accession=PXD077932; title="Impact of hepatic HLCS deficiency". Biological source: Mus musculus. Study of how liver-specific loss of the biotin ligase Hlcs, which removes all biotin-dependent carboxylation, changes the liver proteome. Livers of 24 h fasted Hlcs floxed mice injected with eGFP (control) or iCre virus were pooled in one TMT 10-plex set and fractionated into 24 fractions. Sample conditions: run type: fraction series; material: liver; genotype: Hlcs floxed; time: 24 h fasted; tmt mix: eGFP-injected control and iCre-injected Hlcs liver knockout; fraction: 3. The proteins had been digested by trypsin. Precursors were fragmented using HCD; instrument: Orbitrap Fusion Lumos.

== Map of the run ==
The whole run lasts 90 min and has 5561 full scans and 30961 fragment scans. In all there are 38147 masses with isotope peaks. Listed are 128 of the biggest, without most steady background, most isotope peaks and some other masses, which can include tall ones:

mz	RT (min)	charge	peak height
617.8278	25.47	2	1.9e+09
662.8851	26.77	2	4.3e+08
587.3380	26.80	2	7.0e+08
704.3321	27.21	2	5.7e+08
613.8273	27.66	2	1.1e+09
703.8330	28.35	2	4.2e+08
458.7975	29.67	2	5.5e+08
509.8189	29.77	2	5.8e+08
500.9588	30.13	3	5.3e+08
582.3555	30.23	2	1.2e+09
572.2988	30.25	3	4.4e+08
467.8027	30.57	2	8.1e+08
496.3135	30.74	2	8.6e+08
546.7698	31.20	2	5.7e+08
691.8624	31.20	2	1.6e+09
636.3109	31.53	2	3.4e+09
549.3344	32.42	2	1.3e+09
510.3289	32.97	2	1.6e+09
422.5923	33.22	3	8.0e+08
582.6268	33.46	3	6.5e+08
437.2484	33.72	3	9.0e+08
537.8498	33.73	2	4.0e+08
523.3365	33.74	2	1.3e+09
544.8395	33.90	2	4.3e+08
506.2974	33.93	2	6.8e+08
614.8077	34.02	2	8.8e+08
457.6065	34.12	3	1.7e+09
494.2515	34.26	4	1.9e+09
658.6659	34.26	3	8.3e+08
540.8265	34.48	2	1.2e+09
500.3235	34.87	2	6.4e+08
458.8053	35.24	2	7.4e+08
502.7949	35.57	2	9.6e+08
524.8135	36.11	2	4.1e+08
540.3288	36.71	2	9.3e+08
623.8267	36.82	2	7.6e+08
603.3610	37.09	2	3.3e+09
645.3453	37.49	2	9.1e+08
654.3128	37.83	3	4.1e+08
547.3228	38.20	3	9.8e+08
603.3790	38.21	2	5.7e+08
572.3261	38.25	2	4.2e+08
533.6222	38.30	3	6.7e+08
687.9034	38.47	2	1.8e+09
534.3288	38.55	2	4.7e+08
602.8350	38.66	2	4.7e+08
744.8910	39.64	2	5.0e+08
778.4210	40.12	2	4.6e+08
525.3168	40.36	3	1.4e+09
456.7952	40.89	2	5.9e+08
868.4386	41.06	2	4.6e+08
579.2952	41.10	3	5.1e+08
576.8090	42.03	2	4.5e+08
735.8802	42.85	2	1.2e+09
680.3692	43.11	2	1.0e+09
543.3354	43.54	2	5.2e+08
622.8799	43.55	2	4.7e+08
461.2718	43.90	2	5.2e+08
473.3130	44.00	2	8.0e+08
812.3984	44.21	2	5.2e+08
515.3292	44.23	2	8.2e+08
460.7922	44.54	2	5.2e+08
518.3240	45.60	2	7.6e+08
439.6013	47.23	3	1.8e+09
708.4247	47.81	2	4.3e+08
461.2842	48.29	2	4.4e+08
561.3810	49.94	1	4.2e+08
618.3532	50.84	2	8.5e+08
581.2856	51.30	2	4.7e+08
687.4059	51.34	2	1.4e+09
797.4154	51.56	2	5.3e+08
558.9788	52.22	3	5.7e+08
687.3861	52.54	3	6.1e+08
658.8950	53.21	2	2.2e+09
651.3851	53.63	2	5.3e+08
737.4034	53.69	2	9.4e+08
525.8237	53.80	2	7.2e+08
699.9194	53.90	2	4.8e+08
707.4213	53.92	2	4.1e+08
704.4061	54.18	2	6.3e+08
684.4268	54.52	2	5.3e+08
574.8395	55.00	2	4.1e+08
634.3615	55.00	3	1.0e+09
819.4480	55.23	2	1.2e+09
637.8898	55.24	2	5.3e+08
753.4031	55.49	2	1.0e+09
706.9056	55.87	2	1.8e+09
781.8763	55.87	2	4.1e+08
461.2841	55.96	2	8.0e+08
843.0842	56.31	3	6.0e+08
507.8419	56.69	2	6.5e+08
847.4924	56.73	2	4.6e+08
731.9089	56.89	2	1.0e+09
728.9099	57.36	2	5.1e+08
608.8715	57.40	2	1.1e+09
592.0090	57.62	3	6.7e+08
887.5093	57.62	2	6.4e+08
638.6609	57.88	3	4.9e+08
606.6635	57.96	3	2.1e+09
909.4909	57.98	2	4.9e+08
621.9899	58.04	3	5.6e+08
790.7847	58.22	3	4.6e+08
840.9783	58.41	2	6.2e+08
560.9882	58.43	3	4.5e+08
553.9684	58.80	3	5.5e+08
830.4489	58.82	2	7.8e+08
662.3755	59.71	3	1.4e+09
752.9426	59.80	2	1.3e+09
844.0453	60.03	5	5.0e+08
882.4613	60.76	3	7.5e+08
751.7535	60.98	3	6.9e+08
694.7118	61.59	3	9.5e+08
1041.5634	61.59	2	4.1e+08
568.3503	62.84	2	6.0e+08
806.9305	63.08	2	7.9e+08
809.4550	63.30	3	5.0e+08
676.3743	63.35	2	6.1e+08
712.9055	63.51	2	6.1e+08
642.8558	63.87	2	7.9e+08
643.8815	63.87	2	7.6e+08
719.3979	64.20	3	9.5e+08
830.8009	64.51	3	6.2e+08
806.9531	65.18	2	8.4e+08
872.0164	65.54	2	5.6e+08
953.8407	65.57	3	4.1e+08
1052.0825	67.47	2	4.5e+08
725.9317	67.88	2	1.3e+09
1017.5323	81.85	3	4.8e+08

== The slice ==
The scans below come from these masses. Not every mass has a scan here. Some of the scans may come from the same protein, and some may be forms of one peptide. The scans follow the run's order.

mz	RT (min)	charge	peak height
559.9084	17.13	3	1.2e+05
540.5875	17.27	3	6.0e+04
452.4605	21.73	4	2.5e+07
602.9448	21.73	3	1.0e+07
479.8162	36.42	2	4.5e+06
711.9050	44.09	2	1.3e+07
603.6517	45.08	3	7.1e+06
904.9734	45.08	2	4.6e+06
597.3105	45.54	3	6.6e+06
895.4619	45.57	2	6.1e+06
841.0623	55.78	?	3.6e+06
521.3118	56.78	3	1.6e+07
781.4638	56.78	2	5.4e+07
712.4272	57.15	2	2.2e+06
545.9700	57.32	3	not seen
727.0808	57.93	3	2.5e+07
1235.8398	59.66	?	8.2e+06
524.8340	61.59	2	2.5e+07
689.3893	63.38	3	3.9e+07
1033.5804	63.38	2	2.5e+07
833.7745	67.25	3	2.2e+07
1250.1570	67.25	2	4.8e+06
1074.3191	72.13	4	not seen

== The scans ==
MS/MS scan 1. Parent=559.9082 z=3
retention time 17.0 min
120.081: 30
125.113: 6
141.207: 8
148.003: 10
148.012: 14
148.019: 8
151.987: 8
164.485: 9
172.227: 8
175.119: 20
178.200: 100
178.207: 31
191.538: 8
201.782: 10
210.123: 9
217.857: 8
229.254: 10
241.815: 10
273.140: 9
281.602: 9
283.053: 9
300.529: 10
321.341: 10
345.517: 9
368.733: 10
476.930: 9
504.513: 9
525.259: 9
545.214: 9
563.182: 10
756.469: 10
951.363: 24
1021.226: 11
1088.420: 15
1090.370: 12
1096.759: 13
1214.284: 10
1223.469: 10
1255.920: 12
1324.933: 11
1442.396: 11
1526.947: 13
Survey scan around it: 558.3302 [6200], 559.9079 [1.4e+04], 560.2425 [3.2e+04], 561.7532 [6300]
Assigned peaks: -
Proposed sequence: no peptide assigned

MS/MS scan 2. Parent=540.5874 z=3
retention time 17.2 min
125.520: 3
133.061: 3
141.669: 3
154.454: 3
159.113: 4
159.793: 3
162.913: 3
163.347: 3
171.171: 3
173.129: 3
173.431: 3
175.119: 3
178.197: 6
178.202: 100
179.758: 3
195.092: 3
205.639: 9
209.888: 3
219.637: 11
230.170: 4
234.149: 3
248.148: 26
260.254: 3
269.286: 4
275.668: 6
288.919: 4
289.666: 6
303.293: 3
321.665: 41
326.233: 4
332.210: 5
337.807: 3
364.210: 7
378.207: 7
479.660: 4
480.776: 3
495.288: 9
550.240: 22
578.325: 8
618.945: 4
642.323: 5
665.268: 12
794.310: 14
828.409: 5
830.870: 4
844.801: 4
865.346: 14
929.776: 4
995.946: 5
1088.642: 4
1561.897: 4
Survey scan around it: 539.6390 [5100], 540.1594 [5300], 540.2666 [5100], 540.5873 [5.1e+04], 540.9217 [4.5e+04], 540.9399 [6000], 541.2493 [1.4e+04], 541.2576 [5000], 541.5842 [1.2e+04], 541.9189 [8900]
Assigned peaks:
175.119 → y1
219.637 → b2^2+
230.170 → intact tag
248.148 → b3^2+
321.665 → b4^2+
378.207 → b5^2+
495.288 → b3
550.240 → y5
578.325 → b4-CH4SO
642.323 → b4
665.268 → y6
794.310 → y7
865.346 → y8
Proposed sequence: [TMT6plex]-AHGM[Oxidation]LAEDGASC[Carbamidomethyl]R 0.99

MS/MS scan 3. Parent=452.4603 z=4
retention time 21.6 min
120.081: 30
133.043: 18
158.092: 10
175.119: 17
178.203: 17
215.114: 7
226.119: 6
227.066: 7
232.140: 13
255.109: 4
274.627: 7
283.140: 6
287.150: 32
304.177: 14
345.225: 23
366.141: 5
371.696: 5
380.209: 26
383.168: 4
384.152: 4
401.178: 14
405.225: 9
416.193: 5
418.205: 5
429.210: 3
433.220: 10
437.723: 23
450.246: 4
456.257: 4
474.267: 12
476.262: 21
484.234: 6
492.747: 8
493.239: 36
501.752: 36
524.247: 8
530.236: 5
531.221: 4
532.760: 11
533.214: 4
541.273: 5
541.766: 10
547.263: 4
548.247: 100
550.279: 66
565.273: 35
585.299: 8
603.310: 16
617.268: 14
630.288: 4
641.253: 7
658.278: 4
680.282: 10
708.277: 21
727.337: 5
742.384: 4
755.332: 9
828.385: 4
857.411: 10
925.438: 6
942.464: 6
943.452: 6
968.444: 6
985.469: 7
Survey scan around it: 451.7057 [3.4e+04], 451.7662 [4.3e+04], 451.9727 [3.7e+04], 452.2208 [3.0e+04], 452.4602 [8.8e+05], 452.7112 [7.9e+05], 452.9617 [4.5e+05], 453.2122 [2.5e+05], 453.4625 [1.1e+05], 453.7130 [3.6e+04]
Assigned peaks:
120.081 → immonium F
133.043 → immonium C(cam)
158.092 → y1-NH3
175.119 → y1
215.114 → y2-NH3
226.119 → int(PQ)
232.140 → y2
274.627 → b4^2+
287.150 → b2-NH3
304.177 → b2
345.225 → y3
371.696 → y6-NH3^2+
380.209 → y6^2+
383.168 → int(RED-H2O)
401.178 → int(RED)
405.225 → a3
416.193 → b3-NH3
429.210 → y7-NH3^2+
433.220 → b3
437.723 → y7^2+
456.257 → y4-H2O
474.267 → y4
492.747 → y8-H2O^2+
493.239 → y8-NH3^2+
501.752 → y8^2+
530.236 → b4-H2O
531.221 → b4-NH3
541.273 → y9-H2O^2+
541.766 → y9-NH3^2+
548.247 → b4
550.279 → y9^2+
585.299 → y5-H2O
603.310 → y5
630.288 → y10^2+
658.278 → b10-H2O^2+
680.282 → a5
708.277 → b5
742.384 → y6-NH3
755.332 → int(PQDREE)
857.411 → y7-NH3
985.469 → y8-NH3
Proposed sequence: FREDC[Carbamidomethyl]PQDREELGR 0.99

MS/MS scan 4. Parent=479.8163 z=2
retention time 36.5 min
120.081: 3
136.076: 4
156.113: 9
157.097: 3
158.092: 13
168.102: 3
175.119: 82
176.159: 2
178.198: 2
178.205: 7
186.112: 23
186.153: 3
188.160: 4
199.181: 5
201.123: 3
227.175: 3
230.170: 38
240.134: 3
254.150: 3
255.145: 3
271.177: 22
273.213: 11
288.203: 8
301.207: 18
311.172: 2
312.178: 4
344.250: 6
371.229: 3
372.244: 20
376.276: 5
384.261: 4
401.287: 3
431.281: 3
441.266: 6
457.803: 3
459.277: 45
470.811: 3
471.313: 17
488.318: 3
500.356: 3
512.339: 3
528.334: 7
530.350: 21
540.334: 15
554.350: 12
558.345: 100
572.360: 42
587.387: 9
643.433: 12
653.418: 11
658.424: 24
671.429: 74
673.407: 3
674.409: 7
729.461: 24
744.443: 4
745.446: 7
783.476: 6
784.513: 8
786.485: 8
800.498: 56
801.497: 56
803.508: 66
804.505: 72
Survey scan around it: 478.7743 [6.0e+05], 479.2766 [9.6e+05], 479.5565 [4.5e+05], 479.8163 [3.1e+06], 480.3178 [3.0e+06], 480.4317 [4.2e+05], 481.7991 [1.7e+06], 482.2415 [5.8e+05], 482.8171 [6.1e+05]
Assigned peaks:
158.092 → y1-NH3
175.119 → y1
230.170 → intact tag
271.177 → y2-NH3
273.213 → a1
288.203 → y2
301.207 → b1
344.250 → a2
371.229 → int(ASIV)
372.244 → b2
431.281 → a3
441.266 → b3-H2O
459.277 → b3
470.811 → p-H2O^2+
500.356 → y4
554.350 → b4-H2O
572.360 → b4
587.387 → y5
643.433 → a5
653.418 → b5-H2O
658.424 → y6
671.429 → b5
784.513 → b6
Proposed sequence: [TMT6plex]-AASIVLR 0.99

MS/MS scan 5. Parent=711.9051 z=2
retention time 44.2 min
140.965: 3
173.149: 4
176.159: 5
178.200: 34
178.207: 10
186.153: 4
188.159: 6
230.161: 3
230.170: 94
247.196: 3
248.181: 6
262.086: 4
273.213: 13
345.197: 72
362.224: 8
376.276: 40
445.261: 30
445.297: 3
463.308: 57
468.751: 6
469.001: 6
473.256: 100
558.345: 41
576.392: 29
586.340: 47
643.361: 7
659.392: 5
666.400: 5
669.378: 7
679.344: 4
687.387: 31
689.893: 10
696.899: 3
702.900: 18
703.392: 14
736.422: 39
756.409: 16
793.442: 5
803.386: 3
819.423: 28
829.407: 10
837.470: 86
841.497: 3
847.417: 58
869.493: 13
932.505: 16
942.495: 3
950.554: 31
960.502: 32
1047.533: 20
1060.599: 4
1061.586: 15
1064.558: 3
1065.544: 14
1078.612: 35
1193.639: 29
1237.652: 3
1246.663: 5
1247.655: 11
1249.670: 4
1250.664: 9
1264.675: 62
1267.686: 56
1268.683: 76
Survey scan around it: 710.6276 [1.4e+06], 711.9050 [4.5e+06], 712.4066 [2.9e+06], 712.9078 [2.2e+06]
Assigned peaks:
230.170 → intact tag
262.086 → int(TC[Carbamidomethyl])
345.197 → b1
376.276 → y1
445.261 → a2
445.297 → y2-H2O
463.308 → y2
473.256 → b2
558.345 → a3
576.392 → y3
586.340 → b3
659.392 → a4
669.378 → b4-H2O
687.387 → b4
702.900 → p-H2O^2+
703.392 → p-NH3^2+
736.422 → y4
819.423 → a5
829.407 → b5-H2O
837.470 → y5
847.417 → b5
932.505 → a6
942.495 → b6-H2O
950.554 → y6
960.502 → b6
1047.533 → b7
1060.599 → y7-H2O
1061.586 → y7-NH3
1078.612 → y7
Proposed sequence: [TMT6plex]-DQITC[Carbamidomethyl]ISK[TMT6plex] 0.99

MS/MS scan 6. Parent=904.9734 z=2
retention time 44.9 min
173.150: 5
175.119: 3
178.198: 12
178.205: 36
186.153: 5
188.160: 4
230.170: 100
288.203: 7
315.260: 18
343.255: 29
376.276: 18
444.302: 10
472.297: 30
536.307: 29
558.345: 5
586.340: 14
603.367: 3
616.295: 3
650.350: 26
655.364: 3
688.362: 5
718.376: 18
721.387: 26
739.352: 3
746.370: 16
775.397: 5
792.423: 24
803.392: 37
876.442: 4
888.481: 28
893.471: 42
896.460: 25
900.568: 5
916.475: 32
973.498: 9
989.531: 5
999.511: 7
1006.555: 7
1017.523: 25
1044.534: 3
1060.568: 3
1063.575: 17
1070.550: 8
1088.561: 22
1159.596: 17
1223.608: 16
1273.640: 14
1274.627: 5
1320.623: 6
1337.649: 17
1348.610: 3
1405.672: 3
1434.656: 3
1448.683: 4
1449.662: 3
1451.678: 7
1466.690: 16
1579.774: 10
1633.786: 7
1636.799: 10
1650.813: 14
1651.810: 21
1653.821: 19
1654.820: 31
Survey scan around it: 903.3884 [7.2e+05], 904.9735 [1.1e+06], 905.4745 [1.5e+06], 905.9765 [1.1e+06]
Assigned peaks:
230.170 → intact tag
315.260 → a1
343.255 → b1
376.276 → y1
444.302 → a2
472.297 → b2
536.307 → y2
558.345 → a3
586.340 → b3
650.350 → y3
718.376 → a4
721.387 → y4
746.370 → b4
775.397 → y5-NH3
792.423 → y5
803.392 → b5
876.442 → y6-NH3
888.481 → a6
893.471 → y6
896.460 → p-NH3^2+
916.475 → b6
989.531 → y7-NH3
999.511 → b7-H2O
1006.555 → y7
1017.523 → b7
1060.568 → a8
1063.575 → y8
1070.550 → b8-H2O
1088.561 → b8
1159.596 → b9
1223.608 → y9
1273.640 → b10
1320.623 → y10-NH3
1337.649 → y10
1448.683 → y11-H2O
1449.662 → y11-NH3
1466.690 → y11
Proposed sequence: [TMT6plex]-LENC[Carbamidomethyl]GITAANC[Carbamidomethyl]K[TMT6plex] 0.99

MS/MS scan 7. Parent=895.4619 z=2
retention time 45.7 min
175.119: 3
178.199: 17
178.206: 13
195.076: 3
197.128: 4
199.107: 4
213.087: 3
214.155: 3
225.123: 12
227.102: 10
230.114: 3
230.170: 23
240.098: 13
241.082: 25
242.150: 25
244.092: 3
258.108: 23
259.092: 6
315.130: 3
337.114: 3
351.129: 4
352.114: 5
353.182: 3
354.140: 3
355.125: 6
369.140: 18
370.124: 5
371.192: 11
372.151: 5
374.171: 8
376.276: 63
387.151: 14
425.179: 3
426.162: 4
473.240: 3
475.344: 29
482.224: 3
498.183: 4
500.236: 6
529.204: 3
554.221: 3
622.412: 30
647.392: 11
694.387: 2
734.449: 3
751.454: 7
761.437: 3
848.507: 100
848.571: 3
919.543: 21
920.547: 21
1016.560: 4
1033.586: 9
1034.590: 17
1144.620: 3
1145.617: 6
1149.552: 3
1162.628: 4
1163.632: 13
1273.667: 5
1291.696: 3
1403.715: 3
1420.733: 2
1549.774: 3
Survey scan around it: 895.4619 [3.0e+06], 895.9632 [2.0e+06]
Assigned peaks:
199.107 → int(PE-CO)
214.155 → a2
225.123 → b2-NH3
227.102 → int(PE)
230.114 → int(QE-CO)
230.170 → intact tag
240.098 → int(QE-H2O)
241.082 → int(EE-H2O)
242.150 → b2
244.092 → int(EN)
258.108 → int(QE)
259.092 → int(EE)
315.130 → int(ENA)
353.182 → b3-H2O
354.140 → int(QEN-H2O)
369.140 → int(QEE-H2O)
371.192 → b3
372.151 → int(QEN)
374.171 → int(PEF)
376.276 → y1
387.151 → int(QEE)
473.240 → int(PEFV)
475.344 → y2
482.224 → b4-H2O
500.236 → b4
622.412 → y3
751.454 → y4
848.507 → y5
919.543 → y6
920.547 → y6 iso1
1016.560 → y7-NH3
1033.586 → y7
1144.620 → y8-H2O
1162.628 → y8
1273.667 → y9-NH3
Proposed sequence: LQEEQENAPEFVK[TMT6plex] 0.99

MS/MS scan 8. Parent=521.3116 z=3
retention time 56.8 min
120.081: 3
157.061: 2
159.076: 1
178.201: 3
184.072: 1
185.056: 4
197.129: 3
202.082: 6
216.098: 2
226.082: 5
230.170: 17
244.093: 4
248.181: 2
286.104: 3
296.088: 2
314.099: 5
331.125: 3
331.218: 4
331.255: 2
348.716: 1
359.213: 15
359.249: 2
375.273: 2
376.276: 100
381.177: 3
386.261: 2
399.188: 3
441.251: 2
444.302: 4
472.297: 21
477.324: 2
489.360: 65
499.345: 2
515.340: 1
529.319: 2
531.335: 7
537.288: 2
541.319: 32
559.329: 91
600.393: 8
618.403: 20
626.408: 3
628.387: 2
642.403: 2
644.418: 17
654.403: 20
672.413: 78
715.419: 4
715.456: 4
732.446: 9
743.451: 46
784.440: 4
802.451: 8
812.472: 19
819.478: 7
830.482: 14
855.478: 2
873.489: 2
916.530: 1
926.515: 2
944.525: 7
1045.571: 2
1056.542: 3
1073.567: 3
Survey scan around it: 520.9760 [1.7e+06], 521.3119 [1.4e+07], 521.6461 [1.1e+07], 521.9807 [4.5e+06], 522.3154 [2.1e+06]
Assigned peaks:
159.076 → int(AS)
184.072 → int(SN-H2O)
202.082 → int(SN)
216.098 → int(NE-CO)
226.082 → int(NE-H2O)
230.170 → intact tag
244.093 → int(NE)
331.125 → int(SNE)
331.218 → a1
359.213 → b1
359.249 → y1-NH3
376.276 → y1
444.302 → a2
472.297 → b2
489.360 → y2
531.335 → a3
541.319 → b3-H2O
559.329 → b3
600.393 → y3-H2O
618.403 → y3
644.418 → a4
654.403 → b4-H2O
672.413 → b4
715.419 → y4-NH3
715.456 → a5
732.446 → y4
743.451 → b5
802.451 → y5-NH3
812.472 → b6-H2O
819.478 → y5
830.482 → b6
873.489 → y6-NH3
916.530 → a7
926.515 → b7-H2O
944.525 → b7
1045.571 → a8
1056.542 → b8-NH3
1073.567 → b8
Proposed sequence: [TMT6plex]-ELSLASNELK[TMT6plex] 0.99

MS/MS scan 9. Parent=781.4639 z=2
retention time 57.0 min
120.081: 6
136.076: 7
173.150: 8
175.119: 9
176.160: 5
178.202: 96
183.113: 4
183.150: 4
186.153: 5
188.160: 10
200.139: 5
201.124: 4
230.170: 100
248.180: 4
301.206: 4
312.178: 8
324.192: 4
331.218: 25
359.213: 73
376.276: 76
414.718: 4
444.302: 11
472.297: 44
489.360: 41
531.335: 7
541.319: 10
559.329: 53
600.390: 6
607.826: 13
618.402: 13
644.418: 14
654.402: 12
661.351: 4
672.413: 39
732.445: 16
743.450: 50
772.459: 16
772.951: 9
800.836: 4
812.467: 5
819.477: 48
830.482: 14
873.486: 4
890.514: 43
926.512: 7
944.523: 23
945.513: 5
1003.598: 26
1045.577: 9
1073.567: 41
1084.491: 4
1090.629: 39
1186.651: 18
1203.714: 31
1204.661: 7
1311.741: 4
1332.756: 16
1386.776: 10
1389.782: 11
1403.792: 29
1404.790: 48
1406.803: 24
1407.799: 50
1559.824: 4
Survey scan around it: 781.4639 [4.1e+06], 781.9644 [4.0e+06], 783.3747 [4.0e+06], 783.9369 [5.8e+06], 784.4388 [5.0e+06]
Same neutral mass as scan 8, in a different charge state and at about the same time. Shared peaks include that scan's b6, b7, b8, y1, y2, y3, y4 and y5.
Assigned peaks:
183.113 → int(LS-H2O)
201.124 → int(LS)
230.170 → intact tag
331.218 → a1
359.213 → b1
376.276 → y1
444.302 → a2
472.297 → b2
489.360 → y2
531.335 → a3
541.319 → b3-H2O
559.329 → b3
600.390 → y3-H2O
618.402 → y3
644.418 → a4
654.402 → b4-H2O
672.413 → b4
732.445 → y4
743.450 → b5
772.459 → p-H2O^2+
772.951 → p-NH3^2+
812.467 → b6-H2O
819.477 → y5
830.482 → b6
873.486 → y6-NH3
890.514 → y6
926.512 → b7-H2O
944.523 → b7
1003.598 → y7
1045.577 → a8
1073.567 → b8
1090.629 → y8
1186.651 → b9
1203.714 → y9
Proposed sequence: [TMT6plex]-ELSLASNELK[TMT6plex] 0.99

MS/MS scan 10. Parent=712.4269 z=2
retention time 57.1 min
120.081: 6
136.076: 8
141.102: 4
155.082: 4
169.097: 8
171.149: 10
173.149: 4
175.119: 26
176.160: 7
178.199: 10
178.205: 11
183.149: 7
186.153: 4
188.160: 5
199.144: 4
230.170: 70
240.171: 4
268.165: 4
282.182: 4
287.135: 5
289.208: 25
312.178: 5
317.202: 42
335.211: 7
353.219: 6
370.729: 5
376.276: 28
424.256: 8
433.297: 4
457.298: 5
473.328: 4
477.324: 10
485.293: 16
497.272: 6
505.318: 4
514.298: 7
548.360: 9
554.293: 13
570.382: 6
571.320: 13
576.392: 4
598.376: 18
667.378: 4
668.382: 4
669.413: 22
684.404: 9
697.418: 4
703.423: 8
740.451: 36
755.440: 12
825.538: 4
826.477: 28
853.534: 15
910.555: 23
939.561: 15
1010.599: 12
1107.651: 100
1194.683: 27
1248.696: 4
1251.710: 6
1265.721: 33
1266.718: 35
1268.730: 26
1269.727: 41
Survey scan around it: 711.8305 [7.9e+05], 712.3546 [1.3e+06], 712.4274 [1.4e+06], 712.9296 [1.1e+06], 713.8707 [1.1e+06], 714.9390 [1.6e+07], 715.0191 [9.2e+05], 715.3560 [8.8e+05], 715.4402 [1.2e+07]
Assigned peaks:
141.102 → int(PA-CO)
155.082 → int(GP)
169.097 → int(PA)
175.119 → y1
230.170 → intact tag
268.165 → int(LGP)
282.182 → int(PAI)
287.135 → y2-NH3
289.208 → a1
317.202 → b1
353.219 → int(PAIA)
424.256 → int(PAIAA)
457.298 → a3
485.293 → b3
497.272 → y4-NH3
514.298 → y4
554.293 → y5-NH3
570.382 → a4
571.320 → y5
598.376 → b4
667.378 → y6-NH3
669.413 → b5
684.404 → y6
703.423 → p-H2O^2+
740.451 → b6
755.440 → y7
825.538 → a7
826.477 → y8
853.534 → b7
910.555 → b8
939.561 → y9
1010.599 → y10
1107.651 → y11
Proposed sequence: [TMT6plex]-SPAIAALGPIER 0.99

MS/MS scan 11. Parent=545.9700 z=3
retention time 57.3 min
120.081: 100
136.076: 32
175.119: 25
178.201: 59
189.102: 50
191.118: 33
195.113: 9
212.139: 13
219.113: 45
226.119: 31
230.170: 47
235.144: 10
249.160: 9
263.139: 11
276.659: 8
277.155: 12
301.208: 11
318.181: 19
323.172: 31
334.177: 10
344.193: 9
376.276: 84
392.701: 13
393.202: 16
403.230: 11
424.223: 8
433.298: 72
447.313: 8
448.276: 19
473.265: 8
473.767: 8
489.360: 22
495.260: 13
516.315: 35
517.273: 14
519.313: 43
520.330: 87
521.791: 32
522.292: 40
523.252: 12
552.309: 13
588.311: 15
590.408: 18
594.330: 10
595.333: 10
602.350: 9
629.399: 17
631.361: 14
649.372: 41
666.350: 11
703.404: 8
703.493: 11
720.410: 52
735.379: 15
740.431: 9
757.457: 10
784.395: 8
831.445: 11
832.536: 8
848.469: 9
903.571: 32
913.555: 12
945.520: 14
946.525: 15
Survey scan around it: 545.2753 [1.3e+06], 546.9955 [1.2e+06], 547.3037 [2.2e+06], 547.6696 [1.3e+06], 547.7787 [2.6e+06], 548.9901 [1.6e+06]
Assigned peaks:
120.081 → immonium F
136.076 → immonium Y
191.118 → a2
195.113 → int(PP)
219.113 → b2
226.119 → int(PQ)
230.170 → intact tag
235.144 → int(VY-CO)
249.160 → int(YL-CO)
263.139 → int(VY)
277.155 → int(YL)
318.181 → b3
323.172 → int(PPQ)
334.177 → int(AVY)
376.276 → y1
433.298 → y2
473.265 → y7^2+
473.767 → y7^2+ iso1
520.330 → y3
521.791 → y8^2+
522.292 → y8^2+ iso1
523.252 → int(PPQAE)
594.330 → b5
631.361 → y4-H2O
649.372 → y4
720.410 → y5
831.445 → y6-NH3
848.469 → y6
945.520 → y7
946.525 → y7 iso1
Proposed sequence: FAVYLPPQAESGK[TMT6plex] 0.99

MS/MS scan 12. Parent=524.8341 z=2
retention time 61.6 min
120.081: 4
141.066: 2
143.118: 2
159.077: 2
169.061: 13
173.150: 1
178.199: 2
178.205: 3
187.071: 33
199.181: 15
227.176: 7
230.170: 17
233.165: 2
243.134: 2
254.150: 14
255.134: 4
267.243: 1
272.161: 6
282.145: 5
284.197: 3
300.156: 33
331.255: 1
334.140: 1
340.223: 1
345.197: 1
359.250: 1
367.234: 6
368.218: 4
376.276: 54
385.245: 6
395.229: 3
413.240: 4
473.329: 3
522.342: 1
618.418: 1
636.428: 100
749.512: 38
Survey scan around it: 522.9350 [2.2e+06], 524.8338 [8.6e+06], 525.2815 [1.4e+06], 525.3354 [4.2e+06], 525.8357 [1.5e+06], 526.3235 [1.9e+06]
Assigned peaks:
120.081 → immonium F
159.077 → a2
169.061 → b2-H2O
187.071 → b2
199.181 → int(II-CO)
227.176 → int(II)
230.170 → intact tag
272.161 → a3
282.145 → b3-H2O
284.197 → int(GII)
300.156 → b3
359.250 → y1-NH3
376.276 → y1
385.245 → a4
395.229 → b4-H2O
413.240 → b4
618.418 → y3-H2O
636.428 → y3
749.512 → y4
Proposed sequence: EGIILFK[TMT6plex] 0.90

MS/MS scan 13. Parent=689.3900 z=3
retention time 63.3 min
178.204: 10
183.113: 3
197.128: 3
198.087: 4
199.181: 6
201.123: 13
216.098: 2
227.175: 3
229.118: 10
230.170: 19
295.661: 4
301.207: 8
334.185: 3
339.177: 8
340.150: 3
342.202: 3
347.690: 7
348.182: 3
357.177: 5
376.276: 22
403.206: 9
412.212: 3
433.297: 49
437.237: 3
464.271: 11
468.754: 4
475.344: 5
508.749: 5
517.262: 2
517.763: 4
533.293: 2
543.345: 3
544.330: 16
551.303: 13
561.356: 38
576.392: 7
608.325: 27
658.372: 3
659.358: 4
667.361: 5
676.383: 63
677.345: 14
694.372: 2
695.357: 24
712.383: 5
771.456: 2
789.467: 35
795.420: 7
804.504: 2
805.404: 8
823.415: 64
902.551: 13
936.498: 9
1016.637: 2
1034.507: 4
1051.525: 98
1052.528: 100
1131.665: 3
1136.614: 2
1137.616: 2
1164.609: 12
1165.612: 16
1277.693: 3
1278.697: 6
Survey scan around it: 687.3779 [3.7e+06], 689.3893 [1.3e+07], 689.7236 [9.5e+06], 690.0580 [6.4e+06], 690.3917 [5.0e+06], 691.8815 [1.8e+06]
Assigned peaks:
198.087 → int(SQ-H2O)
199.181 → int(IL-CO)
201.123 → int(ID-CO)
216.098 → int(SQ)
227.175 → int(IL)
229.118 → int(ID)
230.170 → intact tag
301.207 → b1
342.202 → int(IDI)
357.177 → int(QID)
376.276 → y1
433.297 → y2
464.271 → b2
533.293 → b3-H2O
543.345 → y3-H2O
544.330 → y3-NH3
551.303 → b3
561.356 → y3
608.325 → b4
658.372 → y4-H2O
659.358 → y4-NH3
667.361 → a5
676.383 → y4
677.345 → b5-H2O
695.357 → b5
771.456 → y5-H2O
789.467 → y5
795.420 → a6
805.404 → b6-H2O
823.415 → b6
902.551 → y6
936.498 → b7
1034.507 → b8-NH3
1051.525 → b8
1052.528 → b8 iso1
1136.614 → a9
1137.616 → a9 iso1
1164.609 → b9
1165.612 → b9 iso1
1277.693 → b10
Proposed sequence: [TMT6plex]-AYSGSQIDILIDQGK[TMT6plex] 0.99

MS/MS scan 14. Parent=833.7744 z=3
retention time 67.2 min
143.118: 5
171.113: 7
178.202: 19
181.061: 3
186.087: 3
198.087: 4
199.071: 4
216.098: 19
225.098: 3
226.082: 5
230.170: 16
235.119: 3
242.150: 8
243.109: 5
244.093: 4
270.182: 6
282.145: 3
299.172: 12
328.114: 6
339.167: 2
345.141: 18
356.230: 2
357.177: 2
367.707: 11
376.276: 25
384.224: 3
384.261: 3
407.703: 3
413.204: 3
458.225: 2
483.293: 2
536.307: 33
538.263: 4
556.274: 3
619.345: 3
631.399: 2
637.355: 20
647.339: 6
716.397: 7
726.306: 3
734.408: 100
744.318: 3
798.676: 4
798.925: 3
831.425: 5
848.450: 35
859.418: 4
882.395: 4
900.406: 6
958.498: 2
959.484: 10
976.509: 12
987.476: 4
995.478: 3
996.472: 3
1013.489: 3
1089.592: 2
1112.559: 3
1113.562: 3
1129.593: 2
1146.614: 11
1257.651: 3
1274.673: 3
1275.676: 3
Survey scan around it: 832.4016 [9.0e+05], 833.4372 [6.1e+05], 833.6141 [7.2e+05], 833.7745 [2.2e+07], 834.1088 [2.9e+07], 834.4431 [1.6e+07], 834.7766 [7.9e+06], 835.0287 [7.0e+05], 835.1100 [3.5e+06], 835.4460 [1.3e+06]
Assigned peaks:
143.118 → int(LG-CO)
171.113 → int(LG)
186.087 → int(QG)
198.087 → b2-H2O
199.071 → b2-NH3
216.098 → b2
226.082 → int(NE-H2O)
230.170 → intact tag
242.150 → int(LQ)
243.109 → int(QN)
244.093 → int(NE)
270.182 → int(VGL)
299.172 → int(LQG)
328.114 → b3-NH3
339.167 → int(NEL-H2O)
345.141 → b3
357.177 → int(NEL)
367.707 → y4^2+
376.276 → y1
458.225 → b4
536.307 → y2
619.345 → y3-H2O
637.355 → y3
716.397 → y4-H2O
726.306 → b8-H2O
734.408 → y4
744.318 → b8
831.425 → y5-NH3
848.450 → y5
882.395 → b10-H2O
900.406 → b10
958.498 → y6-H2O
959.484 → y6-NH3
976.509 → y6
995.478 → b11-H2O
996.472 → b11-NH3
1013.489 → b11
1089.592 → y7
1112.559 → b12
1113.562 → b12 iso1
1129.593 → y8-NH3
1146.614 → y8
1257.651 → y9-NH3
1274.673 → y9
1275.676 → y9 iso1
Proposed sequence: TNELGDGGVGLVLQGLQNPTC[Carbamidomethyl]K[TMT6plex] 0.99

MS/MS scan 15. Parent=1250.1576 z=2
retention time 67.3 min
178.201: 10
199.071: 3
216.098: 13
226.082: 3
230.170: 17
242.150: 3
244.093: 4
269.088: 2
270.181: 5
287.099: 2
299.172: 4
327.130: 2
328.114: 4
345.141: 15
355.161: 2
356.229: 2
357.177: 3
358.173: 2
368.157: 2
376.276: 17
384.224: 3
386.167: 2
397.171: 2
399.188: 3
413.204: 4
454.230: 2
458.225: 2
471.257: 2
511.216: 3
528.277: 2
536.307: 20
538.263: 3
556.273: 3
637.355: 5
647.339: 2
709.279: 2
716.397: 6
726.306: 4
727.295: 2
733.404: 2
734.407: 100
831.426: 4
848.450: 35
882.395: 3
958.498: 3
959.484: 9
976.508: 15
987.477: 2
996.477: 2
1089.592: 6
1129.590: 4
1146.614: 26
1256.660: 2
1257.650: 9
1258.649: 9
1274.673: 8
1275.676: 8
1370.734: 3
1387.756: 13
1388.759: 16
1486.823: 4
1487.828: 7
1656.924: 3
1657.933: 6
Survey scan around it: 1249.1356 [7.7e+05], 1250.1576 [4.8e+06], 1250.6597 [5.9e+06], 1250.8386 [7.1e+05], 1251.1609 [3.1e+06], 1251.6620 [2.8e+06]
The same neutral mass as scan 14, at another charge and at about the same time. Recurring here: that scan's y2, y3, y4, y5, y6, y7, y8 and y9.
Assigned peaks:
199.071 → b2-NH3
216.098 → b2
226.082 → int(NE-H2O)
230.170 → intact tag
242.150 → int(LQ)
244.093 → int(NE)
270.181 → int(VGL)
287.099 → int(GDGG)
299.172 → int(LQG)
327.130 → b3-H2O
328.114 → b3-NH3
345.141 → b3
357.177 → int(NEL)
376.276 → y1
458.225 → b4
536.307 → y2
637.355 → y3
716.397 → y4-H2O
726.306 → b8-H2O
727.295 → b8-NH3
734.407 → y4
831.426 → y5-NH3
848.450 → y5
882.395 → b10-H2O
958.498 → y6-H2O
959.484 → y6-NH3
976.508 → y6
1089.592 → y7
1129.590 → y8-NH3
1146.614 → y8
1256.660 → y9-H2O
1257.650 → y9-NH3
1258.649 → y9-NH3 iso1
1274.673 → y9
1275.676 → y9 iso1
1370.734 → y10-NH3
1387.756 → y10
1388.759 → y10 iso1
1486.823 → y11
1487.828 → y11 iso1
1656.924 → y13
1657.933 → y13 iso1
Proposed sequence: TNELGDGGVGLVLQGLQNPTC[Carbamidomethyl]K[TMT6plex] 0.99

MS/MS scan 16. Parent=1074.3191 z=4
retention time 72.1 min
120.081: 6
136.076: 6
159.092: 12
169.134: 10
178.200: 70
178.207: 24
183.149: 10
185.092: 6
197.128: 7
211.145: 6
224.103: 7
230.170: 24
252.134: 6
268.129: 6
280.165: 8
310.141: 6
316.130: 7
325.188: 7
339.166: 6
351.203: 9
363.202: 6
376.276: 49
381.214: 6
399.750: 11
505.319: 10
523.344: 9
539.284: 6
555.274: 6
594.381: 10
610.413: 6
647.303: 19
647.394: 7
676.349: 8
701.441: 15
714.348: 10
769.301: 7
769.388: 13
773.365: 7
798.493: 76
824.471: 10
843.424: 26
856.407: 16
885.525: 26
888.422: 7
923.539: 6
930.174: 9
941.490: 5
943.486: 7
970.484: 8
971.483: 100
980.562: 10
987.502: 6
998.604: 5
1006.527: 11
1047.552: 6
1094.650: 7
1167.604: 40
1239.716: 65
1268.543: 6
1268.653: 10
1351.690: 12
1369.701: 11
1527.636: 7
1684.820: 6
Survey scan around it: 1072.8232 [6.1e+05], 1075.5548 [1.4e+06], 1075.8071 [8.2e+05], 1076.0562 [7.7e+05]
Assigned peaks:
159.092 → immonium W
169.134 → int(PV-CO)
183.149 → int(LP-CO)
185.092 → int(PS)
197.128 → int(PV)
211.145 → int(LP)
230.170 → intact tag
316.130 → int(WE)
325.188 → int(PVQ)
376.276 → y1
381.214 → int(SPPV)
399.750 → y5^2+
505.319 → y2
539.284 → int(PGSLSP)
647.303 → b3
701.441 → y4
714.348 → int(PVTTWE)
798.493 → y5
843.424 → b5
885.525 → y6
943.486 → a6
971.483 → b6
998.604 → y7
1167.604 → b8
1239.716 → y10
1268.653 → b9
1351.690 → b10-H2O
1369.701 → b10
1684.820 → b12
Proposed sequence: [TMT6plex]-QC[Carbamidomethyl]EPVQPVTTWEIASLPSTAVTSETLPGSLSPPVEK[TMT6plex] 0.90

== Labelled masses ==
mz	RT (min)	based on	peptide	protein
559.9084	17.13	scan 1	unlabelled	-
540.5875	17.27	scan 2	[TMT6plex]-AHGM[Oxidation]LAEDGASC[Carbamidomethyl]R	Lrp1
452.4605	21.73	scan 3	FREDC[Carbamidomethyl]PQDREELGR	Gfer
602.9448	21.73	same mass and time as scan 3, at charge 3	FREDC[Carbamidomethyl]PQDREELGR	Gfer
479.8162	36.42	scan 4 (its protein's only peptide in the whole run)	[TMT6plex]-AASIVLR	Rapgef4 (rests on one peptide)
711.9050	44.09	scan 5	[TMT6plex]-DQITC[Carbamidomethyl]ISK[TMT6plex]	Lrp1
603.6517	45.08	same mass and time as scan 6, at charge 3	[TMT6plex]-LENC[Carbamidomethyl]GITAANC[Carbamidomethyl]K[TMT6plex]	Rnh1
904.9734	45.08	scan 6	[TMT6plex]-LENC[Carbamidomethyl]GITAANC[Carbamidomethyl]K[TMT6plex]	Rnh1
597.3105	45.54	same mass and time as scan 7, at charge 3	LQEEQENAPEFVK[TMT6plex]	Fam107b
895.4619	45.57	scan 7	LQEEQENAPEFVK[TMT6plex]	Fam107b
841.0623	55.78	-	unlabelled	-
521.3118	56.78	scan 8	[TMT6plex]-ELSLASNELK[TMT6plex]	Rnh1
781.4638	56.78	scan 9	[TMT6plex]-ELSLASNELK[TMT6plex]	Rnh1
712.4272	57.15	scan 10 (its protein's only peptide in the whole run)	[TMT6plex]-SPAIAALGPIER	Pmpcb (rests on one peptide)
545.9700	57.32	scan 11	FAVYLPPQAESGK[TMT6plex]	Esd
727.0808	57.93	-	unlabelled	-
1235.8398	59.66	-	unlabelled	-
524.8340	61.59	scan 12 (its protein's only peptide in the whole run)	EGIILFK[TMT6plex]	Ssb (rests on one peptide)
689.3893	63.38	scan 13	[TMT6plex]-AYSGSQIDILIDQGK[TMT6plex]	Esd
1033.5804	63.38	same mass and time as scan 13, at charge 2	[TMT6plex]-AYSGSQIDILIDQGK[TMT6plex]	Esd
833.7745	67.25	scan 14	TNELGDGGVGLVLQGLQNPTC[Carbamidomethyl]K[TMT6plex]	Rnh1
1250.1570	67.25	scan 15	TNELGDGGVGLVLQGLQNPTC[Carbamidomethyl]K[TMT6plex]	Rnh1
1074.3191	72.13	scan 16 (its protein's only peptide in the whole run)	[TMT6plex]-QC[Carbamidomethyl]EPVQPVTTWEIASLPSTAVTSETLPGSLSPPVEK[TMT6plex]	Dlg1 (rests on one peptide)

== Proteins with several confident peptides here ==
- Scans 2 and 5: 2 peptides of Prolow-density lipoprotein receptor-related protein 1 (Lrp1, Q91ZX7). These scans cover residues 37-44 and 2184-2196 of its 4545 residues.
- Scans 6, 8, 9, 14 and 15: 3 peptides of Ribonuclease inhibitor (Rnh1, Q91VI7). These scans cover residues 60-81, 201-212 and 283-292 of its 456 residues.
- Scans 11 and 13: 2 peptides of S-formylglutathione hydrolase (Esd, Q9R0P3). These scans cover residues 32-44 and 210-224 of its 282 residues.